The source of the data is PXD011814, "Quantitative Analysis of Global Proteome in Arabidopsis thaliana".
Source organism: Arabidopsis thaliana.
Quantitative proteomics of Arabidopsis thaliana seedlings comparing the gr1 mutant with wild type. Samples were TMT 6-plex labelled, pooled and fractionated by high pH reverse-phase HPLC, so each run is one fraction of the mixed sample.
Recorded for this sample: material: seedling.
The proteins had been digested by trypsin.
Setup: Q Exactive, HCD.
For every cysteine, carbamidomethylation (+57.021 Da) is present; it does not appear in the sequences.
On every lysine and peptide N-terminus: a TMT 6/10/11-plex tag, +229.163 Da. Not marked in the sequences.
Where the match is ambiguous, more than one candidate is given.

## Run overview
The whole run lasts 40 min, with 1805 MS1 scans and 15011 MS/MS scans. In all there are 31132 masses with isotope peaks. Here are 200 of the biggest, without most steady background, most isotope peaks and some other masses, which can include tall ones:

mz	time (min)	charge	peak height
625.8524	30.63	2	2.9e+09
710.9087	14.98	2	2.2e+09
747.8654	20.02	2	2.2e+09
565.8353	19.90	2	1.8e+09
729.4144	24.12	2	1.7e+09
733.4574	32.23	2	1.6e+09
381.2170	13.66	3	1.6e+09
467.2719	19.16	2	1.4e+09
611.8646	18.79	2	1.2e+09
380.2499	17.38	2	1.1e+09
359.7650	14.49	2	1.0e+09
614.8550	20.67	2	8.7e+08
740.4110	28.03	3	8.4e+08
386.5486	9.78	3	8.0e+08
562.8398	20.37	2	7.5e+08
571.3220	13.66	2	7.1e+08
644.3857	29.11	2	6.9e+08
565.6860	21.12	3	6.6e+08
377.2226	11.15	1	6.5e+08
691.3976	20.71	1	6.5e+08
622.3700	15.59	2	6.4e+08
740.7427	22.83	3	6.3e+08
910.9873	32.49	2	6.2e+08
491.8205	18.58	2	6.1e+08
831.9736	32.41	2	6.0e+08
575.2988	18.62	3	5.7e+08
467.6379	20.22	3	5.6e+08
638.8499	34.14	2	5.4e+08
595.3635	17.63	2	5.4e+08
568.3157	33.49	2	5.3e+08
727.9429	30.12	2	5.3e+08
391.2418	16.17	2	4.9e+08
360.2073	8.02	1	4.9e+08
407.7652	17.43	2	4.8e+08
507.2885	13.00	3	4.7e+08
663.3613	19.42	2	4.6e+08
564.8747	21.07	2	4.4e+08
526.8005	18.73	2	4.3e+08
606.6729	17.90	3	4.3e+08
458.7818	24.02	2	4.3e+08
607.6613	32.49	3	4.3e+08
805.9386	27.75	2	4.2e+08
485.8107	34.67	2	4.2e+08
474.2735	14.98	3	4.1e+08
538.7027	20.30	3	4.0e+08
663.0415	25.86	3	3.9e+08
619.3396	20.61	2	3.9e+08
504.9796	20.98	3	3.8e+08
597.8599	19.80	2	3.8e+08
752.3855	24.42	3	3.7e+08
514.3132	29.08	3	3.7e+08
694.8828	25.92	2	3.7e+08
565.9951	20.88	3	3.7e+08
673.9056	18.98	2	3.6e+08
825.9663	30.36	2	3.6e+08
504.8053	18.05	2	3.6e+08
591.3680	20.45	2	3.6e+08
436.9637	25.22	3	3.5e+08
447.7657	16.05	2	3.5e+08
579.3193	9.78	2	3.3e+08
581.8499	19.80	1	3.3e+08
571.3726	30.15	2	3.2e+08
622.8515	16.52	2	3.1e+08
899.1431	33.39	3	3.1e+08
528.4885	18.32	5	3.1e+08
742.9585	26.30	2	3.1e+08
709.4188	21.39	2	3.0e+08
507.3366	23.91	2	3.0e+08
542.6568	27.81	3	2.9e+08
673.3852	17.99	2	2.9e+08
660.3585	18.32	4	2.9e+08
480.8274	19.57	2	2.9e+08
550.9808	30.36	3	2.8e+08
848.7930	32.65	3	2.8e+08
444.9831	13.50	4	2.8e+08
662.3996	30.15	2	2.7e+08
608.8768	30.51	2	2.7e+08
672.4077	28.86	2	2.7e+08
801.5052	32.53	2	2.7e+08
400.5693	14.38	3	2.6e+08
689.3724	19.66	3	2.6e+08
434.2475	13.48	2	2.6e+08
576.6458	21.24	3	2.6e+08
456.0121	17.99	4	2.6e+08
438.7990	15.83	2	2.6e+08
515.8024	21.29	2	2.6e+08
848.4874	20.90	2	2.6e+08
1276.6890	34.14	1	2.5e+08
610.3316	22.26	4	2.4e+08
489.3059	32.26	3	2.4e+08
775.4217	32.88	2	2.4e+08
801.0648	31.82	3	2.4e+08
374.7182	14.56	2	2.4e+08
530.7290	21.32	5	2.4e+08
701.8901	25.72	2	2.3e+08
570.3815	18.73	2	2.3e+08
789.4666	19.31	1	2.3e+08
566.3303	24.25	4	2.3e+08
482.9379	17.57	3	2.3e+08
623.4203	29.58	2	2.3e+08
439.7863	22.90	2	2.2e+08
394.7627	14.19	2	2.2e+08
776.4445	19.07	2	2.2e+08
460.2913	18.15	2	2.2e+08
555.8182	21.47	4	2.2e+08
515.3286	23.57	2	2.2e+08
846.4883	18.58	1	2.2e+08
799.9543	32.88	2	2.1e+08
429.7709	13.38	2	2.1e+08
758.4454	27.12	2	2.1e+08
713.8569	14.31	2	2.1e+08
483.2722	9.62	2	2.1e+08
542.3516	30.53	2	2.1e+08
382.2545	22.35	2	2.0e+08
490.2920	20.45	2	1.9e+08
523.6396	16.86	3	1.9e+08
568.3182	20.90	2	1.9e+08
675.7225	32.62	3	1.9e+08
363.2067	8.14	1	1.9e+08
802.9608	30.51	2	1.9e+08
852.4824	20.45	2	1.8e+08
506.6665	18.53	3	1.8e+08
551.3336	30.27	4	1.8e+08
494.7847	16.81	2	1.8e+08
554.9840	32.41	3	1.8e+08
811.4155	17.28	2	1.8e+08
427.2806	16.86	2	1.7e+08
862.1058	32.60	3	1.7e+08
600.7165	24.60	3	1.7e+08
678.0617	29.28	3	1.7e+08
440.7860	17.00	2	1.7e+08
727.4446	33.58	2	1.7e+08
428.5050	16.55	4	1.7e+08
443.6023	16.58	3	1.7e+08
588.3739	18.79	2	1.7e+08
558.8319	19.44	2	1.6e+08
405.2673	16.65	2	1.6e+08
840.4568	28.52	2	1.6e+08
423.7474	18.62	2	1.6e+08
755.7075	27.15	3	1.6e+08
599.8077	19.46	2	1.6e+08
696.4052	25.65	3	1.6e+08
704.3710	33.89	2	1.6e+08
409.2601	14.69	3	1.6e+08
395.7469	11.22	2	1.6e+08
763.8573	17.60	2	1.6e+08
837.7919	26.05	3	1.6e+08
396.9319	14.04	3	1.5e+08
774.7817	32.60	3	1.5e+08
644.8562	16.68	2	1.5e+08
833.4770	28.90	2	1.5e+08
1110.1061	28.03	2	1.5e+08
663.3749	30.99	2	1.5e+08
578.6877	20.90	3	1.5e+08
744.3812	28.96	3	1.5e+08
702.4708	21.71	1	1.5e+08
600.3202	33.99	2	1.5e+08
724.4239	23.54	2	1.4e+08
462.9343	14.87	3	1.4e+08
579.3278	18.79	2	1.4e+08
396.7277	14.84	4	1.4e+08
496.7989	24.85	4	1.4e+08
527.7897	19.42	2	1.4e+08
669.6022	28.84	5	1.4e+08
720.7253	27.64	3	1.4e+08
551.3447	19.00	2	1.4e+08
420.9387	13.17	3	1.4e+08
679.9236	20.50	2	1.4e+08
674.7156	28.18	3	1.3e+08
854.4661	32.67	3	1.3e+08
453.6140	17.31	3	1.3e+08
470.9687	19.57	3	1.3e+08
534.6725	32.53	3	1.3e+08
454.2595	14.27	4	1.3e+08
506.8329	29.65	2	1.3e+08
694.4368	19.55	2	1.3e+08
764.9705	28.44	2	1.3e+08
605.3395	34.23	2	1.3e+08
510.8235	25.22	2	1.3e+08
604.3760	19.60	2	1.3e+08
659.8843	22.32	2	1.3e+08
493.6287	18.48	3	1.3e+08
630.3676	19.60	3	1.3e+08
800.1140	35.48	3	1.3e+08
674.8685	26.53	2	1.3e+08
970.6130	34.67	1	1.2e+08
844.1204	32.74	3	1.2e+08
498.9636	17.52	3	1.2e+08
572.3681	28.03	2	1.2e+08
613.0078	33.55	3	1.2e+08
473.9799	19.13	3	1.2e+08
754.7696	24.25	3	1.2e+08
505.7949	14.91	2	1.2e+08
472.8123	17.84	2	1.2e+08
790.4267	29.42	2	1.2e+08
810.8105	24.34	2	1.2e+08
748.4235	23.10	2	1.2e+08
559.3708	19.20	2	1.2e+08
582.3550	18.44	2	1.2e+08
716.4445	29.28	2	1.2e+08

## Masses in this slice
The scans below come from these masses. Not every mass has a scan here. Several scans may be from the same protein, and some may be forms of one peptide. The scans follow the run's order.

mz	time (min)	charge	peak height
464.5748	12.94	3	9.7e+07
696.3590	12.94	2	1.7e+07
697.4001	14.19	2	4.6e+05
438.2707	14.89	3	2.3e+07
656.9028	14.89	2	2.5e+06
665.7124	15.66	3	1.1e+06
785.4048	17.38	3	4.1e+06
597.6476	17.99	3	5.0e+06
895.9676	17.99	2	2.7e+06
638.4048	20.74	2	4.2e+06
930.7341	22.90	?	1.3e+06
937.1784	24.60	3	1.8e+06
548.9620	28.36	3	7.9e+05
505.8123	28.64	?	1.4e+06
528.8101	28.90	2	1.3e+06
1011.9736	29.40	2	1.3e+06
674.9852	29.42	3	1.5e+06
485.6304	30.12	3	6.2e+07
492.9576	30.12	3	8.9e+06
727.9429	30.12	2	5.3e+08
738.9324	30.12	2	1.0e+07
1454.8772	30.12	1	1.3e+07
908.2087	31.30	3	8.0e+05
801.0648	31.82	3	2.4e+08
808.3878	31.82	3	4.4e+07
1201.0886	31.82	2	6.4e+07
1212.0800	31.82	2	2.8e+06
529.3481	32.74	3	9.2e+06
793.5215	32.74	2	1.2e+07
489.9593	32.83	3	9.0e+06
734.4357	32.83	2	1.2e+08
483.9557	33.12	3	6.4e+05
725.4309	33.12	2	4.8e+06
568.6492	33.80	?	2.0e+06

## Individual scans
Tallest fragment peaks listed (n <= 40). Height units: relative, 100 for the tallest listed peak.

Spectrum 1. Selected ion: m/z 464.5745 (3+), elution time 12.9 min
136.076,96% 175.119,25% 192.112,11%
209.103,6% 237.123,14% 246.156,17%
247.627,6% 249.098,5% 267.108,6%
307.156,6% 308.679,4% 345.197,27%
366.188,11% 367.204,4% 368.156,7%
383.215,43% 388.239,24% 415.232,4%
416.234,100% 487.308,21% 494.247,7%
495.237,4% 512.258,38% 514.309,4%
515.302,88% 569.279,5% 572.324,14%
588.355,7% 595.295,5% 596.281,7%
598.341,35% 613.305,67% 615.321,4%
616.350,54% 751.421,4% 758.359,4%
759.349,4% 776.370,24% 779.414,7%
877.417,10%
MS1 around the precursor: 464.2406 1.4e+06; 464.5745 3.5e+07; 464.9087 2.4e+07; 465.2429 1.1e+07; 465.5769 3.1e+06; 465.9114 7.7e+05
Peak assignments: immonium Y 136.076; y1 175.119; y3²⁺ 192.112; HA internal 209.103; y2 246.156; y4-H2O²⁺ 247.627; EH-H2O internal 249.098; EH internal 267.108; y5²⁺ 307.156; b1 345.197; y3-NH3 366.188; TEH internal 368.156; y3 383.215; a2 388.239; b2 416.234; a3 487.308; y4-H2O 494.247; y4 512.258; b3 515.302; a4 588.355; y5-H2O 595.295; y5-NH3 596.281; b4-H2O 598.341; y5 613.305; b4 616.350; a5 751.421; y6-H2O 758.359; y6 776.370; b5 779.414; y7 877.417
Leading candidate: DAVTYTEHAR, very strong, 99%
Source protein: Histone H4 (At1g07660, P59259)

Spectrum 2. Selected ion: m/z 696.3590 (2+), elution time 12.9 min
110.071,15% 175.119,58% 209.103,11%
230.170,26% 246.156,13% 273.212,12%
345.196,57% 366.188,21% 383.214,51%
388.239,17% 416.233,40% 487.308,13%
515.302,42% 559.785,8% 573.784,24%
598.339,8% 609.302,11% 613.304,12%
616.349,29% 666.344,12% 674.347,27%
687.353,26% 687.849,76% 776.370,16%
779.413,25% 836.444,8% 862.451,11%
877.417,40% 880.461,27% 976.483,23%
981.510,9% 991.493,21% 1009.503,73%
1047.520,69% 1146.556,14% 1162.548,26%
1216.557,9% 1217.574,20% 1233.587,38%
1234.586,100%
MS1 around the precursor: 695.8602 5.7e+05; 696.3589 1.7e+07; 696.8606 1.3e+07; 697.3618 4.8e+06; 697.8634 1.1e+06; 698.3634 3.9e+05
The same neutral mass as scan 1, at another charge and at about the same time. Recurring here: that scan's b4, b5, y1, y2, y3, y5, y6 and y7.
Peak assignments: immonium H 110.071; y1 175.119; HA internal 209.103; tag ion 230.170; y2 246.156; b1 345.196; y3-NH3 366.188; y3 383.214; a2 388.239; b2 416.233; a3 487.308; b3 515.302; b8²⁺ 573.784; b4-H2O 598.339; b9²⁺ 609.302; y5 613.304; b4 616.349; precursor-H2O²⁺ 687.353; precursor-NH3²⁺ 687.849; y6 776.370; b5 779.413; b6-H2O 862.451; y7 877.417; b6 880.461; y8 976.483; a7 981.510; b7-H2O 991.493; b7 1009.503; y9 1047.520; b8 1146.556
Leading candidate: DAVTYTEHAR, very strong, 99%
Source protein: Histone H4 (At1g07660, P59259)

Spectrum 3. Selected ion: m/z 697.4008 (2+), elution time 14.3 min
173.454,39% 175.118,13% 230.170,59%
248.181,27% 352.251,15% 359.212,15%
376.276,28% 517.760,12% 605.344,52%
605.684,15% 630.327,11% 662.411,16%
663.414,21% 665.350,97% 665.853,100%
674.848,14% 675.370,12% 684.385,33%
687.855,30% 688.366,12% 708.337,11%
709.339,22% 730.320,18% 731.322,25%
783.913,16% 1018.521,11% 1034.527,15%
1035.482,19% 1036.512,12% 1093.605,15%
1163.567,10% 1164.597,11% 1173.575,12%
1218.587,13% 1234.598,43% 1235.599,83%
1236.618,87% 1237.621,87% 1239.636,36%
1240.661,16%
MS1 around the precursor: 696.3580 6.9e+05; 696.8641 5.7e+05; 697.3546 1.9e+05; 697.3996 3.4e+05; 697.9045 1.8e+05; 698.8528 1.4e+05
Peak assignments: tag ion 230.170; y1 376.276; b4 630.327; y4 663.414; b8 1018.521; y8 1093.605
Leading candidate: AAEETTSVK, weak, 55%
Source protein: Co-chaperone protein p23-1 (P23-1, Q8L7U4), if the peptide is right

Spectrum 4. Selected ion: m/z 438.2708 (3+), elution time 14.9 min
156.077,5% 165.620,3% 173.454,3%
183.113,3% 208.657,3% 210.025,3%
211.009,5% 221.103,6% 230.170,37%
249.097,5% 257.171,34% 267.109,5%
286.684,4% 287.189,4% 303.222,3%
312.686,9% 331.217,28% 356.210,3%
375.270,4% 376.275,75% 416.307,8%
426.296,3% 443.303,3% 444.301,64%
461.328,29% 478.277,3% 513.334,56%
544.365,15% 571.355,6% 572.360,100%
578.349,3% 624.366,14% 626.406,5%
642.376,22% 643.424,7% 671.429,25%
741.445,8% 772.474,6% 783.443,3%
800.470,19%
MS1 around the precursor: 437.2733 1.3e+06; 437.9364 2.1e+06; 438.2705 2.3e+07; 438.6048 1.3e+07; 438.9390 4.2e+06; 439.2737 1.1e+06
Peak assignments: tag ion 230.170; EH-H2O internal 249.097; y2²⁺ 257.171; EH internal 267.109; a1 303.222; y3-H2O²⁺ 312.686; b1 331.217; y1 376.275; a2 416.307; b2 444.301; y2 513.334; a3 544.365; b3 572.360; y3-H2O 624.366; y3 642.376; b4 671.429; y4 741.445; a5 772.474; b5-NH3 783.443; b5 800.470
Leading candidate: TLQVEHK, very strong, 99%
Source protein: Transcription factor Pur-alpha 1 (PURA1, Q9SKZ1)

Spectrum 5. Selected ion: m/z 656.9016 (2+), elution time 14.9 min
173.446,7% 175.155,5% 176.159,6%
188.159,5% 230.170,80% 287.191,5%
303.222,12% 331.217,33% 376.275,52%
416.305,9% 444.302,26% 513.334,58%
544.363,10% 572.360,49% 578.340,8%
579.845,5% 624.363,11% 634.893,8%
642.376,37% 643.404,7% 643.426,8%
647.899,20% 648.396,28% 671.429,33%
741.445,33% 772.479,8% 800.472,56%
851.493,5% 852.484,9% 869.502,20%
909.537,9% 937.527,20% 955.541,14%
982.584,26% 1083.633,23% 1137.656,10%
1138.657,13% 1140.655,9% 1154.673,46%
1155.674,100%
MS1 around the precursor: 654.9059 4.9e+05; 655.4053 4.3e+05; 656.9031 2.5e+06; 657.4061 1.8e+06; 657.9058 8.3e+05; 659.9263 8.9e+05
The same neutral mass as scan 4, in a different charge state and at about the same time. The peaks in common include scan 4's b2, b3, b4, b5, y1, y2, y3 and y4.
Peak assignments: tag ion 230.170; a1 303.222; b1 331.217; y1 376.275; a2 416.305; b2 444.302; y2 513.334; a3 544.363; b3 572.360; y3-H2O 624.363; y3 642.376; precursor-H2O²⁺ 647.899; precursor-H2O²⁺ M+1 648.396; b4 671.429; y4 741.445; a5 772.479; b5 800.472; y5-H2O 851.493; y5-NH3 852.484; y5 869.502; a6 909.537; b6 937.527; y6 982.584
Leading candidate: TLQVEHK, very strong, 99%
Source protein: Transcription factor Pur-alpha 1 (PURA1, Q9SKZ1)

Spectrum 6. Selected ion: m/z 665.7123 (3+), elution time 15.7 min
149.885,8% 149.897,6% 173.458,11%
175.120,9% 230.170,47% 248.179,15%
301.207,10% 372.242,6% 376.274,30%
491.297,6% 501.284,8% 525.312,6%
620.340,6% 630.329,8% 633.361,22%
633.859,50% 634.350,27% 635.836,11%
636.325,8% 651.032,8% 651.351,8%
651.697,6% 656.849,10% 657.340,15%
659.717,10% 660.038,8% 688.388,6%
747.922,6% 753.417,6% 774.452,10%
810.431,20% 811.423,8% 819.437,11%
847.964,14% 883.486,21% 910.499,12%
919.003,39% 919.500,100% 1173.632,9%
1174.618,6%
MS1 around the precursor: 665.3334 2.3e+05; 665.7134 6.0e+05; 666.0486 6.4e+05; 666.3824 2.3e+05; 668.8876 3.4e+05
Peak assignments: tag ion 230.170; b1 301.207; b2 372.242; y1 376.274; y2 491.297; b3 501.284; y3 620.340; b4 630.329; precursor-H2O³⁺ 659.717; precursor-NH3³⁺ 660.038; b9²⁺ 688.388; y9²⁺ 747.922; b11²⁺ 810.431; y11²⁺ 847.964
Leading candidate: AAEETTSVKEDK, very strong, 99%
Source protein: Co-chaperone protein p23-1 (P23-1, Q8L7U4)

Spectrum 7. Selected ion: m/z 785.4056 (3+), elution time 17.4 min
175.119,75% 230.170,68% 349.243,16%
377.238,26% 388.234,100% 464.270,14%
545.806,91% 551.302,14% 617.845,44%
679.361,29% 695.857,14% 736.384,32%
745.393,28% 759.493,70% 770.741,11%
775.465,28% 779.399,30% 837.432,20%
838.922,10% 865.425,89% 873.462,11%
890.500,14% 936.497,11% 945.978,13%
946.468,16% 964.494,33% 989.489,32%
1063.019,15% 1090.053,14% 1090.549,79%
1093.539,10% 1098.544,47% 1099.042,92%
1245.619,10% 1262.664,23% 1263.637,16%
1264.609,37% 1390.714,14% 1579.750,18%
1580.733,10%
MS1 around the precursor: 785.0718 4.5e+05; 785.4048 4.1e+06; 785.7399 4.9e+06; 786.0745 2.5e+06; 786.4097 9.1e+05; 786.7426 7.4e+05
Peak assignments: y1 175.119; tag ion 230.170; a1 349.243; b1 377.238; y4²⁺ 388.234; b2 464.270; y7²⁺ 545.806; b3 551.302; b4 679.361; y10²⁺ 695.857; b5 736.384; y11²⁺ 745.393; y4 775.465; precursor-H2O³⁺ 779.399; a6 837.432; b6 865.425; y5-NH3 873.462; a7 936.497; y15²⁺ 945.978; b7 964.494; y16²⁺ 989.489; b16²⁺ 1090.549; y9-NH3 1245.619; y9 1262.664; b10 1264.609; y10 1390.714; b13 1579.750
Leading candidate: FSSQGEVQGDTVDKQDR, very strong, 99%
Source protein: Rho-N domain-containing protein 1, chloroplastic (RHON1, Q94K75)

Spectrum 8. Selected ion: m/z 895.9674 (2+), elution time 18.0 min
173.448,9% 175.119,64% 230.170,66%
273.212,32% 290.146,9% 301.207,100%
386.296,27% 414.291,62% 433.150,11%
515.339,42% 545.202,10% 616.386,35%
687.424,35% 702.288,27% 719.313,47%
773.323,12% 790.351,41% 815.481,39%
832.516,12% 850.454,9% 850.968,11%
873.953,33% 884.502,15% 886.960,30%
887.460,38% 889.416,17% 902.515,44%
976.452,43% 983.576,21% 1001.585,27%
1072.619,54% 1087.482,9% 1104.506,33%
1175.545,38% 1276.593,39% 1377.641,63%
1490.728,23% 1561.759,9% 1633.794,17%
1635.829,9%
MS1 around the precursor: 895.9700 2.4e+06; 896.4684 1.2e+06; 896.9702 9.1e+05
Peak assignments: y1 175.119; tag ion 230.170; a1 273.212; y2 290.146; b1 301.207; a2 386.296; b2 414.291; y3-NH3 433.150; b3 515.339; PTACD internal 545.202; b4 616.386; b5 687.424; y6-NH3 702.288; y6 719.313; y7-NH3 773.323; y7 790.351; b6 815.481; b7-H2O 884.502; precursor-H2O²⁺ 886.960; precursor-NH3²⁺ 887.460; y8 889.416; b7 902.515; y9 976.452; b8-H2O 983.576; b8 1001.585; b9 1072.619; y10-NH3 1087.482; y10 1104.506; y11 1175.545; y12 1276.593; y13 1377.641; y14 1490.728
Leading candidate: AITTAQSVAPTACDR, very strong, 99%
Source protein: Acetolactate synthase small subunit 2, chloroplastic (AHASS2, Q9FFF4)

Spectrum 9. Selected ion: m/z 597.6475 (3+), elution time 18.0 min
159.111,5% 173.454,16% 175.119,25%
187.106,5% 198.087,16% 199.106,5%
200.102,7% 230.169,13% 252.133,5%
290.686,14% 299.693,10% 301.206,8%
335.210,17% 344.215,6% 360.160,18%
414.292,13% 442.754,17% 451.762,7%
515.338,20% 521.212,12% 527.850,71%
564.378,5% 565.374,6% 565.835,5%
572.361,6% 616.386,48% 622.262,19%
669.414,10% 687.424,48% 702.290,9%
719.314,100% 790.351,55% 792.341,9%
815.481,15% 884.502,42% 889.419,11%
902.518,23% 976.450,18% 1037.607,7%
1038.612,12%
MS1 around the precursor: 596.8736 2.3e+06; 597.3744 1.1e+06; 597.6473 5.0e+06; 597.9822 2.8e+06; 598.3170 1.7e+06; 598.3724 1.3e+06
Same neutral mass as scan 8, in a different charge state and at about the same time. Shared peaks include that scan's b5, b6, b7, y1, y6, y7, y8 and y9.
Peak assignments: SV-CO internal 159.111; y1 175.119; SV internal 187.106; PT internal 199.106; AQ internal 200.102; tag ion 230.169; b1 301.206; y6²⁺ 360.160; b2 414.292; b3 515.338; y4 521.212; b4 616.386; y5 622.262; b5-H2O 669.414; b5 687.424; y6-NH3 702.290; y6 719.314; y7 790.351; b6 815.481; b7-H2O 884.502; y8 889.419; b7 902.518; y9 976.450
Leading candidate: AITTAQSVAPTACDR, very strong, 99%
Source protein: Acetolactate synthase small subunit 2, chloroplastic (AHASS2, Q9FFF4)

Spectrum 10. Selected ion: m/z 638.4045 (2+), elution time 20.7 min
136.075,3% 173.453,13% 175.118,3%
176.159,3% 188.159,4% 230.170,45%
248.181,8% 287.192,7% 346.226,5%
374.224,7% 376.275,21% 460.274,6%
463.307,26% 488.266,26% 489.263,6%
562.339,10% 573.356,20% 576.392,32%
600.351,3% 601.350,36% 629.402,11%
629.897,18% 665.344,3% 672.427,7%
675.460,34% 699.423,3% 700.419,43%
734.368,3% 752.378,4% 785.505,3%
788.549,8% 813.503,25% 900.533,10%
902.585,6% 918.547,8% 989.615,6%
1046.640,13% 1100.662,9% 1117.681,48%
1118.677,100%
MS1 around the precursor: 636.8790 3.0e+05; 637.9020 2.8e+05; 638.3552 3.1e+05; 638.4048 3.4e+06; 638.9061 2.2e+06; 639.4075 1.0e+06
Peak assignments: tag ion 230.170; b1 287.192; a2 346.226; b2 374.224; y1 376.275; a3 460.274; y2 463.307; b3 488.266; a4 573.356; y3 576.392; b4 601.350; precursor-H2O²⁺ 629.402; precursor-NH3²⁺ 629.897; a5 672.427; y4 675.460; b5 700.419; a6 785.505; y5 788.549; b6 813.503; b7 900.533; y6 902.585; y7 989.615
Leading candidate: GSNIVLSK, very strong, 99%
Source protein: hypothetical protein (AN1_LOCUS21945, A0A654G0L5)

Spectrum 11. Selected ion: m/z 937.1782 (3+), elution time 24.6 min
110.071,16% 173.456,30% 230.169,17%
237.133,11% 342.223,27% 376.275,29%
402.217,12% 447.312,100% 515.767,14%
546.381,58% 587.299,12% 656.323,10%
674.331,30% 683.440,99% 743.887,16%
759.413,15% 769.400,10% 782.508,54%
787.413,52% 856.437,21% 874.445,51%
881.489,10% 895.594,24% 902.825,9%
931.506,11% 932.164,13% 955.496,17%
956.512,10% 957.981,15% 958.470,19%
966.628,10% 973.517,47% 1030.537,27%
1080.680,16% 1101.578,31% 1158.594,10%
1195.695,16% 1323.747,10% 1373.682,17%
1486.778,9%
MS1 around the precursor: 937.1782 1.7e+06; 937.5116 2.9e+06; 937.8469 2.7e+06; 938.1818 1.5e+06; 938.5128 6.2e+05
Peak assignments: immonium H 110.071; tag ion 230.169; VH internal 237.133; y4²⁺ 342.223; y1 376.275; b2 402.217; y2 447.312; y3 546.381; b4 587.299; b5-H2O 656.323; b5 674.331; y4 683.440; b6-H2O 769.400; y5 782.508; b6 787.413; b7-H2O 856.437; b7 874.445; y15-H2O²⁺ 881.489; y6 895.594; precursor-NH3³⁺ 931.506; b8-H2O 955.496; y7 966.628; b8 973.517; b9 1030.537; y8 1080.680; b10 1101.578; b11 1158.594; y9 1195.695; y10 1323.747; b13 1373.682; b14 1486.778
Leading candidate: GDANSISVGAGTNIQDNALVHVAK, very strong, 99%
Source protein: Gamma carbonic anhydrase 3, mitochondrial (GAMMACA3, Q94AU7)

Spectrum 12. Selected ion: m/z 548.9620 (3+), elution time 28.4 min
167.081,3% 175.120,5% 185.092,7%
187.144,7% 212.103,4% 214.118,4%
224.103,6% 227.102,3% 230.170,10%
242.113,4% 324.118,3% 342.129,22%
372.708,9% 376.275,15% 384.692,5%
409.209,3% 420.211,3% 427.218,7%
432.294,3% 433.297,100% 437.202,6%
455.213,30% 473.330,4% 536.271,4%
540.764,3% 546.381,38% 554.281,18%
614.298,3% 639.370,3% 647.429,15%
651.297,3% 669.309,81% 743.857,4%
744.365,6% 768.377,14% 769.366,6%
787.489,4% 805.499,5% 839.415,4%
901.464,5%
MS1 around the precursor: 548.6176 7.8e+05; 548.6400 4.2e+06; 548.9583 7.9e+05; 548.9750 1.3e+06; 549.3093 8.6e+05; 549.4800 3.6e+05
Peak assignments: y1 175.120; tag ion 230.170; y6²⁺ 372.708; y5-NH3 614.298; b3 639.370; b5 901.464
Leading candidate: VFYFDIGENRR, strong, 90%
Source protein: Transcription factor Pur-alpha 1 (PURA1, Q9SKZ1)

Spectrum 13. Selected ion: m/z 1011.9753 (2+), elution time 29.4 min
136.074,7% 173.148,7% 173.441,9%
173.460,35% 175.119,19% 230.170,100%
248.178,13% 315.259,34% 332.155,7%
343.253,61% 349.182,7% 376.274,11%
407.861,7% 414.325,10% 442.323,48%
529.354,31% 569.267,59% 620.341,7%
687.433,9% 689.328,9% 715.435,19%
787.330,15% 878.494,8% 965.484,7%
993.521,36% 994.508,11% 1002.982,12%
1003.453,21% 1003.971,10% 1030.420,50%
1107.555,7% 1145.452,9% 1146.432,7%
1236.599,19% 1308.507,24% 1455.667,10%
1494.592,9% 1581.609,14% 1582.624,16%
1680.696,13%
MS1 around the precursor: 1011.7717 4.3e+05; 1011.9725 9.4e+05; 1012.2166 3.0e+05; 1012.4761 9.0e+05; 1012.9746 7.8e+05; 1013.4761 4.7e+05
Peak assignments: immonium Y 136.074; y1 175.119; tag ion 230.170; a1 315.259; y3-NH3 332.155; b1 343.253; y3 349.182; a2 414.325; b2 442.323; b3 529.354; y5 569.267; a4 687.433; b4 715.435; y6 787.330; b5 878.494; b6 993.521; precursor-NH3²⁺ 1003.453; y8 1030.420; b7 1107.555; y9 1145.452; b8 1236.599; y10 1308.507; y11 1494.592; y12 1581.609; y12 M+1 1582.624; y13 1680.696
Leading candidate: LVSWYDNEW[Dioxidation]GYSSR, strong, 90%
Source protein: Glyceraldehyde-3-phosphate dehydrogenase GAPC2, cytosolic (GAPC2, Q9FX54) (or a close relative)

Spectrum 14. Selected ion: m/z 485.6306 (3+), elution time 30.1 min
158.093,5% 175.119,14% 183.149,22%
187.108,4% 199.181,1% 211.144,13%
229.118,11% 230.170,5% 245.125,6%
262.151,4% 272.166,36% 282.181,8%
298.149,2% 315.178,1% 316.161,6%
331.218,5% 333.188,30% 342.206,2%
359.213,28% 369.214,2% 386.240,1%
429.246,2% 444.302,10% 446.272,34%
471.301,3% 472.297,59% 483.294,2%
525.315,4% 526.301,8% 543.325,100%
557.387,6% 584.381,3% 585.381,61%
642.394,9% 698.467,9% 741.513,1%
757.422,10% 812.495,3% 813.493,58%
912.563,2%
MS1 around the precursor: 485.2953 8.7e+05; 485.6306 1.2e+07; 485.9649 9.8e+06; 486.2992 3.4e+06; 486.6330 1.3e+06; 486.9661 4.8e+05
Peak assignments: y1-NH3 158.093; y1 175.119; PL-CO internal 183.149; PL internal 211.144; ID internal 229.118; tag ion 230.170; y2-NH3 245.125; y2 262.151; y5²⁺ 272.166; PLA internal 282.181; y3-H2O 315.178; y3-NH3 316.161; a1 331.218; y3 333.188; IID internal 342.206; b1 359.213; PLAS internal 369.214; y4-NH3 429.246; a2 444.302; y4 446.272; b2 472.297; y9-H2O²⁺ 483.294; y5-H2O 525.315; y5-NH3 526.301; y5 543.325; a3 557.387; b3 585.381; y6 642.394; b4 698.467; y7 757.422; b5 813.493; b6 912.563
Leading candidate: EIIIDVPLASR, very strong, 99%
Source protein: Photosystem I reaction center subunit III, chloroplastic (PSAF, Q9SHE8)

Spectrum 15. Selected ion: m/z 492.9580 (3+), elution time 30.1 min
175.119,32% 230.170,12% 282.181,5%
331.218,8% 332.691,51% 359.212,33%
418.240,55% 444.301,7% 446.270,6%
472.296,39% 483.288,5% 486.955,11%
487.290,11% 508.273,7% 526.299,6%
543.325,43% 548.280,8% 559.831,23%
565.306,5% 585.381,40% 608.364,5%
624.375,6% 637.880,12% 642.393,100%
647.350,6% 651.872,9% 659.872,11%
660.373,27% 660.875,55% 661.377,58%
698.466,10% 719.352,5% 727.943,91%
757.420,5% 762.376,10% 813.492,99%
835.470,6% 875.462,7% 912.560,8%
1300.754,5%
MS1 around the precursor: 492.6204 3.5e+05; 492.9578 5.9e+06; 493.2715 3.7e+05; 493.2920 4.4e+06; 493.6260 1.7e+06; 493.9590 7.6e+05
Against scan 14, this peptide measures about 21.98 Da heavier. Shared peaks include that scan's b1, b2, b3, b4, y1, y4, y5 and y6. Moved by the same mass: that scan's b5 to 835.470.
Peak assignments: y1 175.119; tag ion 230.170; PLA internal 282.181; a1 331.218; b1 359.212; a2 444.301; y4 446.270; b2 472.296; precursor-H2O³⁺ 486.955; precursor-H2O³⁺ M+1 487.290; y5-NH3 526.299; y5 543.325; y10²⁺ 559.831; b3 585.381; y6 642.393; b4 698.466; y7-NH3 762.376; b5 835.470; y8-NH3 875.462
Leading candidate: EIIIDVPLASR with a sodium ion in place of a proton (+21.982 Da); the site is not settled, strong, 90%
Source protein: Photosystem I reaction center subunit III, chloroplastic (PSAF, Q9SHE8)

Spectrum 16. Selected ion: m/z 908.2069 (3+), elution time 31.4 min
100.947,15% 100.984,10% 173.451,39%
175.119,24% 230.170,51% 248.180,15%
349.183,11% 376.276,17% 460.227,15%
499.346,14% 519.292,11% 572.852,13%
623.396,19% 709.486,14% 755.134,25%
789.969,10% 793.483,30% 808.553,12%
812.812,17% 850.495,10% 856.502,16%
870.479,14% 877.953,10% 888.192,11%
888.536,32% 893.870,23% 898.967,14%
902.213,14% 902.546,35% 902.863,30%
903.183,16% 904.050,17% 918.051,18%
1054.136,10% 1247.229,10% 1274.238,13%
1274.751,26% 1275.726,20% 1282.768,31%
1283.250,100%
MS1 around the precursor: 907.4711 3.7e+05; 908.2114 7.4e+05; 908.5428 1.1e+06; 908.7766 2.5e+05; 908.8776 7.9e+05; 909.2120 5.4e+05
Peak assignments: y1 175.119; tag ion 230.170; b2 460.227; b6²⁺ 572.852; y9²⁺ 623.396; y16³⁺ 755.134; y12²⁺ 789.969; y17³⁺ 793.483; y8 888.536; precursor-H2O³⁺ 902.213; precursor-NH3³⁺ 902.546; b10²⁺ 918.051; b17²⁺ 1274.751
Leading candidate: DDKTLLFGEKPVTVFGIR, strong, 90%
Source protein: Glyceraldehyde-3-phosphate dehydrogenase GAPC2, cytosolic (GAPC2, Q9FX54)

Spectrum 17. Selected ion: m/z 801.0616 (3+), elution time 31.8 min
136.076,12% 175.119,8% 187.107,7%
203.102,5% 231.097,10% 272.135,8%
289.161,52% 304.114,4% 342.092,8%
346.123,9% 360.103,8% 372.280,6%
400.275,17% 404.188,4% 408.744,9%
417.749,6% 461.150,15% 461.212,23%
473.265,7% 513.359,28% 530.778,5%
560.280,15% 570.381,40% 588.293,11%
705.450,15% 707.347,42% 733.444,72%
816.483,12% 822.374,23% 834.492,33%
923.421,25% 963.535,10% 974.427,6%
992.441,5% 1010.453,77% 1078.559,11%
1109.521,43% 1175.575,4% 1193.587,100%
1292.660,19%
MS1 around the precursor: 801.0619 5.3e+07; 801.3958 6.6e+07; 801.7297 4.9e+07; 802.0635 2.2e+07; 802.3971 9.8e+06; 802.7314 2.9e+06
Peak assignments: immonium Y 136.076; y1 175.119; VS internal 187.107; TE-CO internal 203.102; TE internal 231.097; y2-NH3 272.135; y2 289.161; STD internal 304.114; EDD-H2O internal 342.092; TED internal 346.123; EDD internal 360.103; a2 372.280; b2 400.275; y3 404.188; TEDD internal 461.150; y4 461.212; b3 513.359; y5 560.280; b4 570.381; a5 705.450; y6 707.347; b5 733.444; b6-H2O 816.483; y7 822.374; b6 834.492; y8 923.421; b7 963.535; y9-H2O 992.441; y9 1010.453; b8 1078.559; y10 1109.521; b9-H2O 1175.575; b9 1193.587; b10 1292.660
Leading candidate: GILGYTEDDVVSTDFVGDNR, very strong, 99%
Source protein: Glyceraldehyde-3-phosphate dehydrogenase GAPC2, cytosolic (GAPC2, Q9FX54) (or a close relative)

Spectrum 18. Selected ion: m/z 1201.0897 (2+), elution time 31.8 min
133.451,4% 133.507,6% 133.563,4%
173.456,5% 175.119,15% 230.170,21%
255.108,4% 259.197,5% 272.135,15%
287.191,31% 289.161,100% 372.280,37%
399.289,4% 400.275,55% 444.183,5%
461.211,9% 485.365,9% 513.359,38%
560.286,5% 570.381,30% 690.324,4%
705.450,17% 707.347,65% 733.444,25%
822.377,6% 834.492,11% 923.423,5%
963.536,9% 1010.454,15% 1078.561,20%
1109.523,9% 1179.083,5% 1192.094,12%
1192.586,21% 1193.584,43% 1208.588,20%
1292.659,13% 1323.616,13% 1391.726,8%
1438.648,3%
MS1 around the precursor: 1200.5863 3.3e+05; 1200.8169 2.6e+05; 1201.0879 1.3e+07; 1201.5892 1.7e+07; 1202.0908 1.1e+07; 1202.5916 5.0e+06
The same neutral mass as scan 17, at another charge and at about the same time. Shared peaks include that scan's y1, y2, y4, y6, y7, y8, y9 and y10.
Peak assignments: y1 175.119; tag ion 230.170; a1 259.197; y2-NH3 272.135; b1 287.191; y2 289.161; a2 372.280; b2 400.275; y4-NH3 444.183; y4 461.211; a3 485.365; b3 513.359; b4 570.381; y6-NH3 690.324; a5 705.450; y6 707.347; b5 733.444; y7 822.377; b6 834.492; y8 923.423; b7 963.536; y9 1010.454; b8 1078.561; y10 1109.523; precursor-H2O²⁺ 1192.094; precursor-NH3²⁺ 1192.586; b9 1193.584; y11 1208.588; b10 1292.659; y12 1323.616; b11 1391.726; y13 1438.648
Leading candidate: GILGYTEDDVVSTDFVGDNR, very strong, 99%
Source protein: Glyceraldehyde-3-phosphate dehydrogenase GAPC2, cytosolic (GAPC2, Q9FX54) (or a close relative)

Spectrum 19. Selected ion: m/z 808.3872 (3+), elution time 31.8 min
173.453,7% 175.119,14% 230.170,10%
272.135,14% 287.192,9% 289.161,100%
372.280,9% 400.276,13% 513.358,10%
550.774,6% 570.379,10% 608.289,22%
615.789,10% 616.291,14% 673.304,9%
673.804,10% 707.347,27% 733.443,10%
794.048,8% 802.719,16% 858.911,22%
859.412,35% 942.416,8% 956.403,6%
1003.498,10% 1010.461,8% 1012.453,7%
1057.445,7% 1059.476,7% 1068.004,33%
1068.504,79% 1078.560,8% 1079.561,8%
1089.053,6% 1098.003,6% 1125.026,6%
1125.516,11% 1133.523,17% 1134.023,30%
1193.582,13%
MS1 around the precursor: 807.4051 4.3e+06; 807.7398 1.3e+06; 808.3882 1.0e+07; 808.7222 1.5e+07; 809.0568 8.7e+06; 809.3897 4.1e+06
Peak assignments: none
Leading candidate: not identified

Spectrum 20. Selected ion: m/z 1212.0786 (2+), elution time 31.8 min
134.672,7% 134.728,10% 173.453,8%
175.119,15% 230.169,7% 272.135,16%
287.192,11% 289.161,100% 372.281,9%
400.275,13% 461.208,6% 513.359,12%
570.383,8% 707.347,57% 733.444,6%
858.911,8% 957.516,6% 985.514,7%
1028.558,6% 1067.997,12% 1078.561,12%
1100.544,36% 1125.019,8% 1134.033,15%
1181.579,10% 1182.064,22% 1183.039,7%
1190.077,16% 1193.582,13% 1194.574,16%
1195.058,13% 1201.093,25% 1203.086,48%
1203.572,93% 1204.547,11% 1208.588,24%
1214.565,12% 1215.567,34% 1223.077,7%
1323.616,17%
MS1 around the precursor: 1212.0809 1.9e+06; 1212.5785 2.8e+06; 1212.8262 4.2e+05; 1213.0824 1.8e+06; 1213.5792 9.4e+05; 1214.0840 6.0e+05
Compared with scan 18, this peptide measures about 21.98 Da heavier. Shared peaks include that scan's b4, b5, y1, y2, y4, y6, y11 and y12. Shifted by that mass: scan 18's b7 to 985.514, b8 to 1100.544, b9 to 1215.567.
Peak assignments: y1 175.119; tag ion 230.169; y2-NH3 272.135; b1 287.192; y2 289.161; a2 372.281; b2 400.275; y4 461.208; b3 513.359; b4 570.383; y6 707.347; b5 733.444; a7 957.516; b7 985.514; b8 1100.544; precursor-NH3²⁺ 1203.572; y11 1208.588; b9 1215.567; y12 1323.616
Leading candidate: GILGYTEDDVVSTDFVGDNR and a sodium ion in place of a proton (+21.982 Da), position not fixed by the fragments, strong, 90%
Source protein: Glyceraldehyde-3-phosphate dehydrogenase GAPC2, cytosolic (GAPC2, Q9FX54) (or a close relative)

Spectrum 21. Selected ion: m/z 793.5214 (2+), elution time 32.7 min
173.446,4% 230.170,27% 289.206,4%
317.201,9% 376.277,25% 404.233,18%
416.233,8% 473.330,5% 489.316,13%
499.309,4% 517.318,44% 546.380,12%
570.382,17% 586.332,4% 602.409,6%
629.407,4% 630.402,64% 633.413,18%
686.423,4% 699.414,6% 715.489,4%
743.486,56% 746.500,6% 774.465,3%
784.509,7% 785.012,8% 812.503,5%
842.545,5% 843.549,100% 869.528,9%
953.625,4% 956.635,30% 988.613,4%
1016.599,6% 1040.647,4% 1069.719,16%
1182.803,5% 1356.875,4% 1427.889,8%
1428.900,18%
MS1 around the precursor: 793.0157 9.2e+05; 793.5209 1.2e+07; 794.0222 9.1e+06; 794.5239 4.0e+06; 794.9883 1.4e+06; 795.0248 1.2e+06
Peak assignments: tag ion 230.170; a1 289.206; b1 317.201; y1 376.277; b2 404.233; b3-H2O 499.309; b3 517.318; y3 546.380; a4 602.409; b4 630.402; y4 633.413; a5 715.489; b5 743.486; y5 746.500; precursor-H2O²⁺ 784.509; precursor-NH3²⁺ 785.012; y6 843.549; b7 953.625; y7 956.635; b8 1040.647; y8 1069.719; y9 1182.803
Leading candidate: SSIILPLSGLK, very strong, 99%
Source protein: Transcription factor Pur-alpha 1 (PURA1, Q9SKZ1)
Likely interfering peptide: ADLGLLGFPPK, 2+, precursor 793.49. Ions: b2 416.233; y2 473.330; y3 570.382; b6 812.503; b7 869.528; b8 1016.599

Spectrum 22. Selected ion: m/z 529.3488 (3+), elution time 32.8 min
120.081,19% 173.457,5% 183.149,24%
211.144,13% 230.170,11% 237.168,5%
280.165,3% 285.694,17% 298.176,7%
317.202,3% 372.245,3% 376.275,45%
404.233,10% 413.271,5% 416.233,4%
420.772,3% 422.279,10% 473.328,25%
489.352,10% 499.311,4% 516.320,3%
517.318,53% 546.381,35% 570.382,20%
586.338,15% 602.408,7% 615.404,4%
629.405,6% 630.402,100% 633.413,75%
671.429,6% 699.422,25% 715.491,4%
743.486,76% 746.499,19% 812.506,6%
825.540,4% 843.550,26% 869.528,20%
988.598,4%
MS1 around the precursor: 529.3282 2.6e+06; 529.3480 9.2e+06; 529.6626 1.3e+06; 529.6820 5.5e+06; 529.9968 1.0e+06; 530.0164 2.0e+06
The same neutral mass as scan 21, in a different charge state and at about the same time. Recurring here: that scan's b3, b4, b5, y1, y3, y4, y5 and y6.
Peak assignments: LP-CO internal 183.149; LP internal 211.144; tag ion 230.170; PLS-H2O internal 280.165; PLS internal 298.176; b1 317.202; y1 376.275; b2 404.233; y6-H2O²⁺ 413.271; y6²⁺ 422.279; b3-H2O 499.311; b3 517.318; y3 546.381; a4 602.408; y4-H2O 615.404; b4 630.402; y4 633.413; a5 715.491; b5 743.486; y5 746.499; y6-H2O 825.540; y6 843.550
Leading candidate: SSIILPLSGLK, very strong, 99%
Source protein: Transcription factor Pur-alpha 1 (PURA1, Q9SKZ1)
Likely interfering peptide: ADLGLLGFPPK, 3+, precursor 529.33. Ions: b2 416.233; y2 473.328; y3 570.382; b4 586.338; b5 699.422; b6 812.506; b7 869.528

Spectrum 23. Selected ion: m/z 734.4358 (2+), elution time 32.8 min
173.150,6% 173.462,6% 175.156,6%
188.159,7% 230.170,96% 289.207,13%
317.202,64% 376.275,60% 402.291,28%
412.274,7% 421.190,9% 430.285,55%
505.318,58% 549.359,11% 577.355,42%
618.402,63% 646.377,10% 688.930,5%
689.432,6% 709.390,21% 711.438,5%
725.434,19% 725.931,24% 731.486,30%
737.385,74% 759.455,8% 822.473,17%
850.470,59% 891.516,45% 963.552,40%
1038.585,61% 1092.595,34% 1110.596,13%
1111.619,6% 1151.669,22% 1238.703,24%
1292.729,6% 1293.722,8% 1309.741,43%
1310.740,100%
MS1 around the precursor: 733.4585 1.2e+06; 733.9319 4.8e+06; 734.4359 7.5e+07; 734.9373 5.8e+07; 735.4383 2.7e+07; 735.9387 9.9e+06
Peak assignments: tag ion 230.170; a1 289.207; b1 317.202; y1 376.275; a2 402.291; b2-H2O 412.274; IFC internal 421.190; b2 430.285; y2 505.318; a3 549.359; b3 577.355; y3 618.402; a4 709.390; precursor-H2O²⁺ 725.434; precursor-H2O²⁺ M+1 725.931; y4 731.486; b4 737.385; a5 822.473; b5 850.470; y5 891.516; b6 963.552; y6 1038.585; b7 1092.595; y7 1151.669
Leading candidate: SIFCIIEK, very strong, 99%
Source protein: Co-chaperone protein p23-1 (P23-1, Q8L7U4)

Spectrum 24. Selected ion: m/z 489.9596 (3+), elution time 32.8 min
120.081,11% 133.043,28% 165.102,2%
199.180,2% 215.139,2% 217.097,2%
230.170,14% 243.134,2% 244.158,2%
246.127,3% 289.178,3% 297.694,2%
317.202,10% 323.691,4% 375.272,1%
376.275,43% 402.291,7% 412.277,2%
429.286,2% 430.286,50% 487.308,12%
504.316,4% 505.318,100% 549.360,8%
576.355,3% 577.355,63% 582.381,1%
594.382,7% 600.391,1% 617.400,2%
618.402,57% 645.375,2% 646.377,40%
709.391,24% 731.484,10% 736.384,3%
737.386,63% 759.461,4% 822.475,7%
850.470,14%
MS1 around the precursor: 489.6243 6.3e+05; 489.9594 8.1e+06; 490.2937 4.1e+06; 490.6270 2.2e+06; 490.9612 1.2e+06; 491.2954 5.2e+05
Same neutral mass as scan 23, in a different charge state and at about the same time. Recurring here: scan 23's b2, b3, b4, b5, y1, y2, y3 and y4.
Peak assignments: immonium F 120.081; immonium C(cam) 133.043; IE-CO internal 215.139; tag ion 230.170; IE internal 243.134; y2-H2O²⁺ 244.158; b1 317.202; y1 376.275; a2 402.291; b2-H2O 412.277; b2 430.286; y2-H2O 487.308; y2 505.318; a3 549.360; b3 577.355; y3-H2O 600.391; y3 618.402; a4 709.391; y4 731.484; b4 737.386; a5 822.475; b5 850.470
Leading candidate: SIFCIIEK, very strong, 99%
Source protein: Co-chaperone protein p23-1 (P23-1, Q8L7U4)

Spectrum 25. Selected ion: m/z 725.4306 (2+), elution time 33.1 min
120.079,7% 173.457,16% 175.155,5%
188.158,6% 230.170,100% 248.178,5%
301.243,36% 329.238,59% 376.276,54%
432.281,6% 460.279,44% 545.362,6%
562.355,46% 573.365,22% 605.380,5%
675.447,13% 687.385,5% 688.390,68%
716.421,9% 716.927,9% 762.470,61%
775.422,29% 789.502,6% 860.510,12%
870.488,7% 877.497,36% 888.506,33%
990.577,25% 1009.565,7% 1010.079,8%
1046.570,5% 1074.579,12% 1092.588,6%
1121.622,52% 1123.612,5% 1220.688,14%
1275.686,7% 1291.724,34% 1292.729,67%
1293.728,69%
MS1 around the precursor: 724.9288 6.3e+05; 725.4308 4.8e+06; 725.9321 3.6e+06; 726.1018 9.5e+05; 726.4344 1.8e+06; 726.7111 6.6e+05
Peak assignments: tag ion 230.170; a1 301.243; b1 329.238; y1 376.276; a2 432.281; b2 460.279; a3 545.362; y2 562.355; b3 573.365; b4 688.390; precursor-H2O²⁺ 716.421; precursor-H2O²⁺ M+1 716.927; y4 762.470; b5 775.422; a6 860.510; b6-H2O 870.488; y5 877.497; b6 888.506; y6 990.577; b7 1074.579; y7 1121.622
Leading candidate: VMIDSLWK, very strong, 99%
Source protein: Chaperone protein dnaJ 10 (ATJ10, Q8GYX8)

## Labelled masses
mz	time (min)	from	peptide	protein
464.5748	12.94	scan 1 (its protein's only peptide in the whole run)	DAVTYTEHAR	At1g07660 (rests on one peptide)
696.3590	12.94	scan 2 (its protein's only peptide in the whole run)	DAVTYTEHAR	At1g07660 (rests on one peptide)
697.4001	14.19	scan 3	AAEETTSVK (uncertain)	P23-1, if the peptide is right
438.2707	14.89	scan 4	TLQVEHK	PURA1
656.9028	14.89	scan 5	TLQVEHK	PURA1
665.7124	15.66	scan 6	AAEETTSVKEDK	P23-1
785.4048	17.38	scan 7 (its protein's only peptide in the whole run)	FSSQGEVQGDTVDKQDR	RHON1 (rests on one peptide)
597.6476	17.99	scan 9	AITTAQSVAPTACDR	AHASS2
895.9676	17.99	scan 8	AITTAQSVAPTACDR	AHASS2
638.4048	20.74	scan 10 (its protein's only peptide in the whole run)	GSNIVLSK	hypothetical protein (A0A654G0L5) (rests on one peptide)
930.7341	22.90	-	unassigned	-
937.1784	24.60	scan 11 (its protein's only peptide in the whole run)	GDANSISVGAGTNIQDNALVHVAK	GAMMACA3 (rests on one peptide)
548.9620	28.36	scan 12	VFYFDIGENRR	PURA1
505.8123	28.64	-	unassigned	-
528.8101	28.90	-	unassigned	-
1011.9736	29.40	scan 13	LVSWYDNEW[Dioxidation]GYSSR	GAPC2 (or a close relative)
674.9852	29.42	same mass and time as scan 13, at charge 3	LVSWYDNEW[Dioxidation]GYSSR	GAPC2 (or a close relative)
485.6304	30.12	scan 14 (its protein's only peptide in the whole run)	EIIIDVPLASR	PSAF (rests on one peptide)
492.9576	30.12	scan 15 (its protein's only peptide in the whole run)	EIIIDVPLASR, carrying a sodium ion in place of a proton (+21.982 Da) at an undetermined site	PSAF (rests on one peptide)
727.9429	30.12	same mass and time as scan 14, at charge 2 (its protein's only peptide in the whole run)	EIIIDVPLASR	PSAF (rests on one peptide)
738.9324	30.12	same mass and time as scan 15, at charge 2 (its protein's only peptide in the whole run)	EIIIDVPLASR and a sodium ion in place of a proton (+21.982 Da), position not fixed by the fragments	PSAF (rests on one peptide)
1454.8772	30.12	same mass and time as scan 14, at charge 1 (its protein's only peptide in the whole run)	EIIIDVPLASR	PSAF (rests on one peptide)
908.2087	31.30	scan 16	DDKTLLFGEKPVTVFGIR	GAPC2
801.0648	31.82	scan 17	GILGYTEDDVVSTDFVGDNR	GAPC2 (or a close relative)
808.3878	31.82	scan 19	unassigned	-
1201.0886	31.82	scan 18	GILGYTEDDVVSTDFVGDNR	GAPC2 (or a close relative)
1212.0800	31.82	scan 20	GILGYTEDDVVSTDFVGDNR plus a sodium ion in place of a proton (+21.982 Da), site not determined	GAPC2 (or a close relative)
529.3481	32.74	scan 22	SSIILPLSGLK	PURA1
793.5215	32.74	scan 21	SSIILPLSGLK	PURA1
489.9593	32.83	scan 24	SIFCIIEK	P23-1
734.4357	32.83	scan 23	SIFCIIEK	P23-1
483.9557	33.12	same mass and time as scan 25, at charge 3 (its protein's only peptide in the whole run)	VMIDSLWK	ATJ10 (rests on one peptide)
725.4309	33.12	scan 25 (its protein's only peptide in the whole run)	VMIDSLWK	ATJ10 (rests on one peptide)
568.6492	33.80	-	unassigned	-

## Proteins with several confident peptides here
- Scans 4, 5, 12, 21 and 22: 3 peptides of Transcription factor Pur-alpha 1 (PURA1, Q9SKZ1). These scans cover residues 35-41, 105-115 and 253-263 of its 296 residues.
- Scans 6, 23 and 24: 2 peptides of Co-chaperone protein p23-1 (P23-1, Q8L7U4). These scans cover residues 74-81 and 230-241 of its 241 residues. Scan 3 may belong here too.
- Scans 13, 16, 17, 18 and 20: 3 peptides of Glyceraldehyde-3-phosphate dehydrogenase GAPC2, cytosolic (GAPC2, Q9FX54). These scans cover residues 67-84, 276-295 and 314-327 of its 338 residues. 2 of the peptides could also come from a close relative.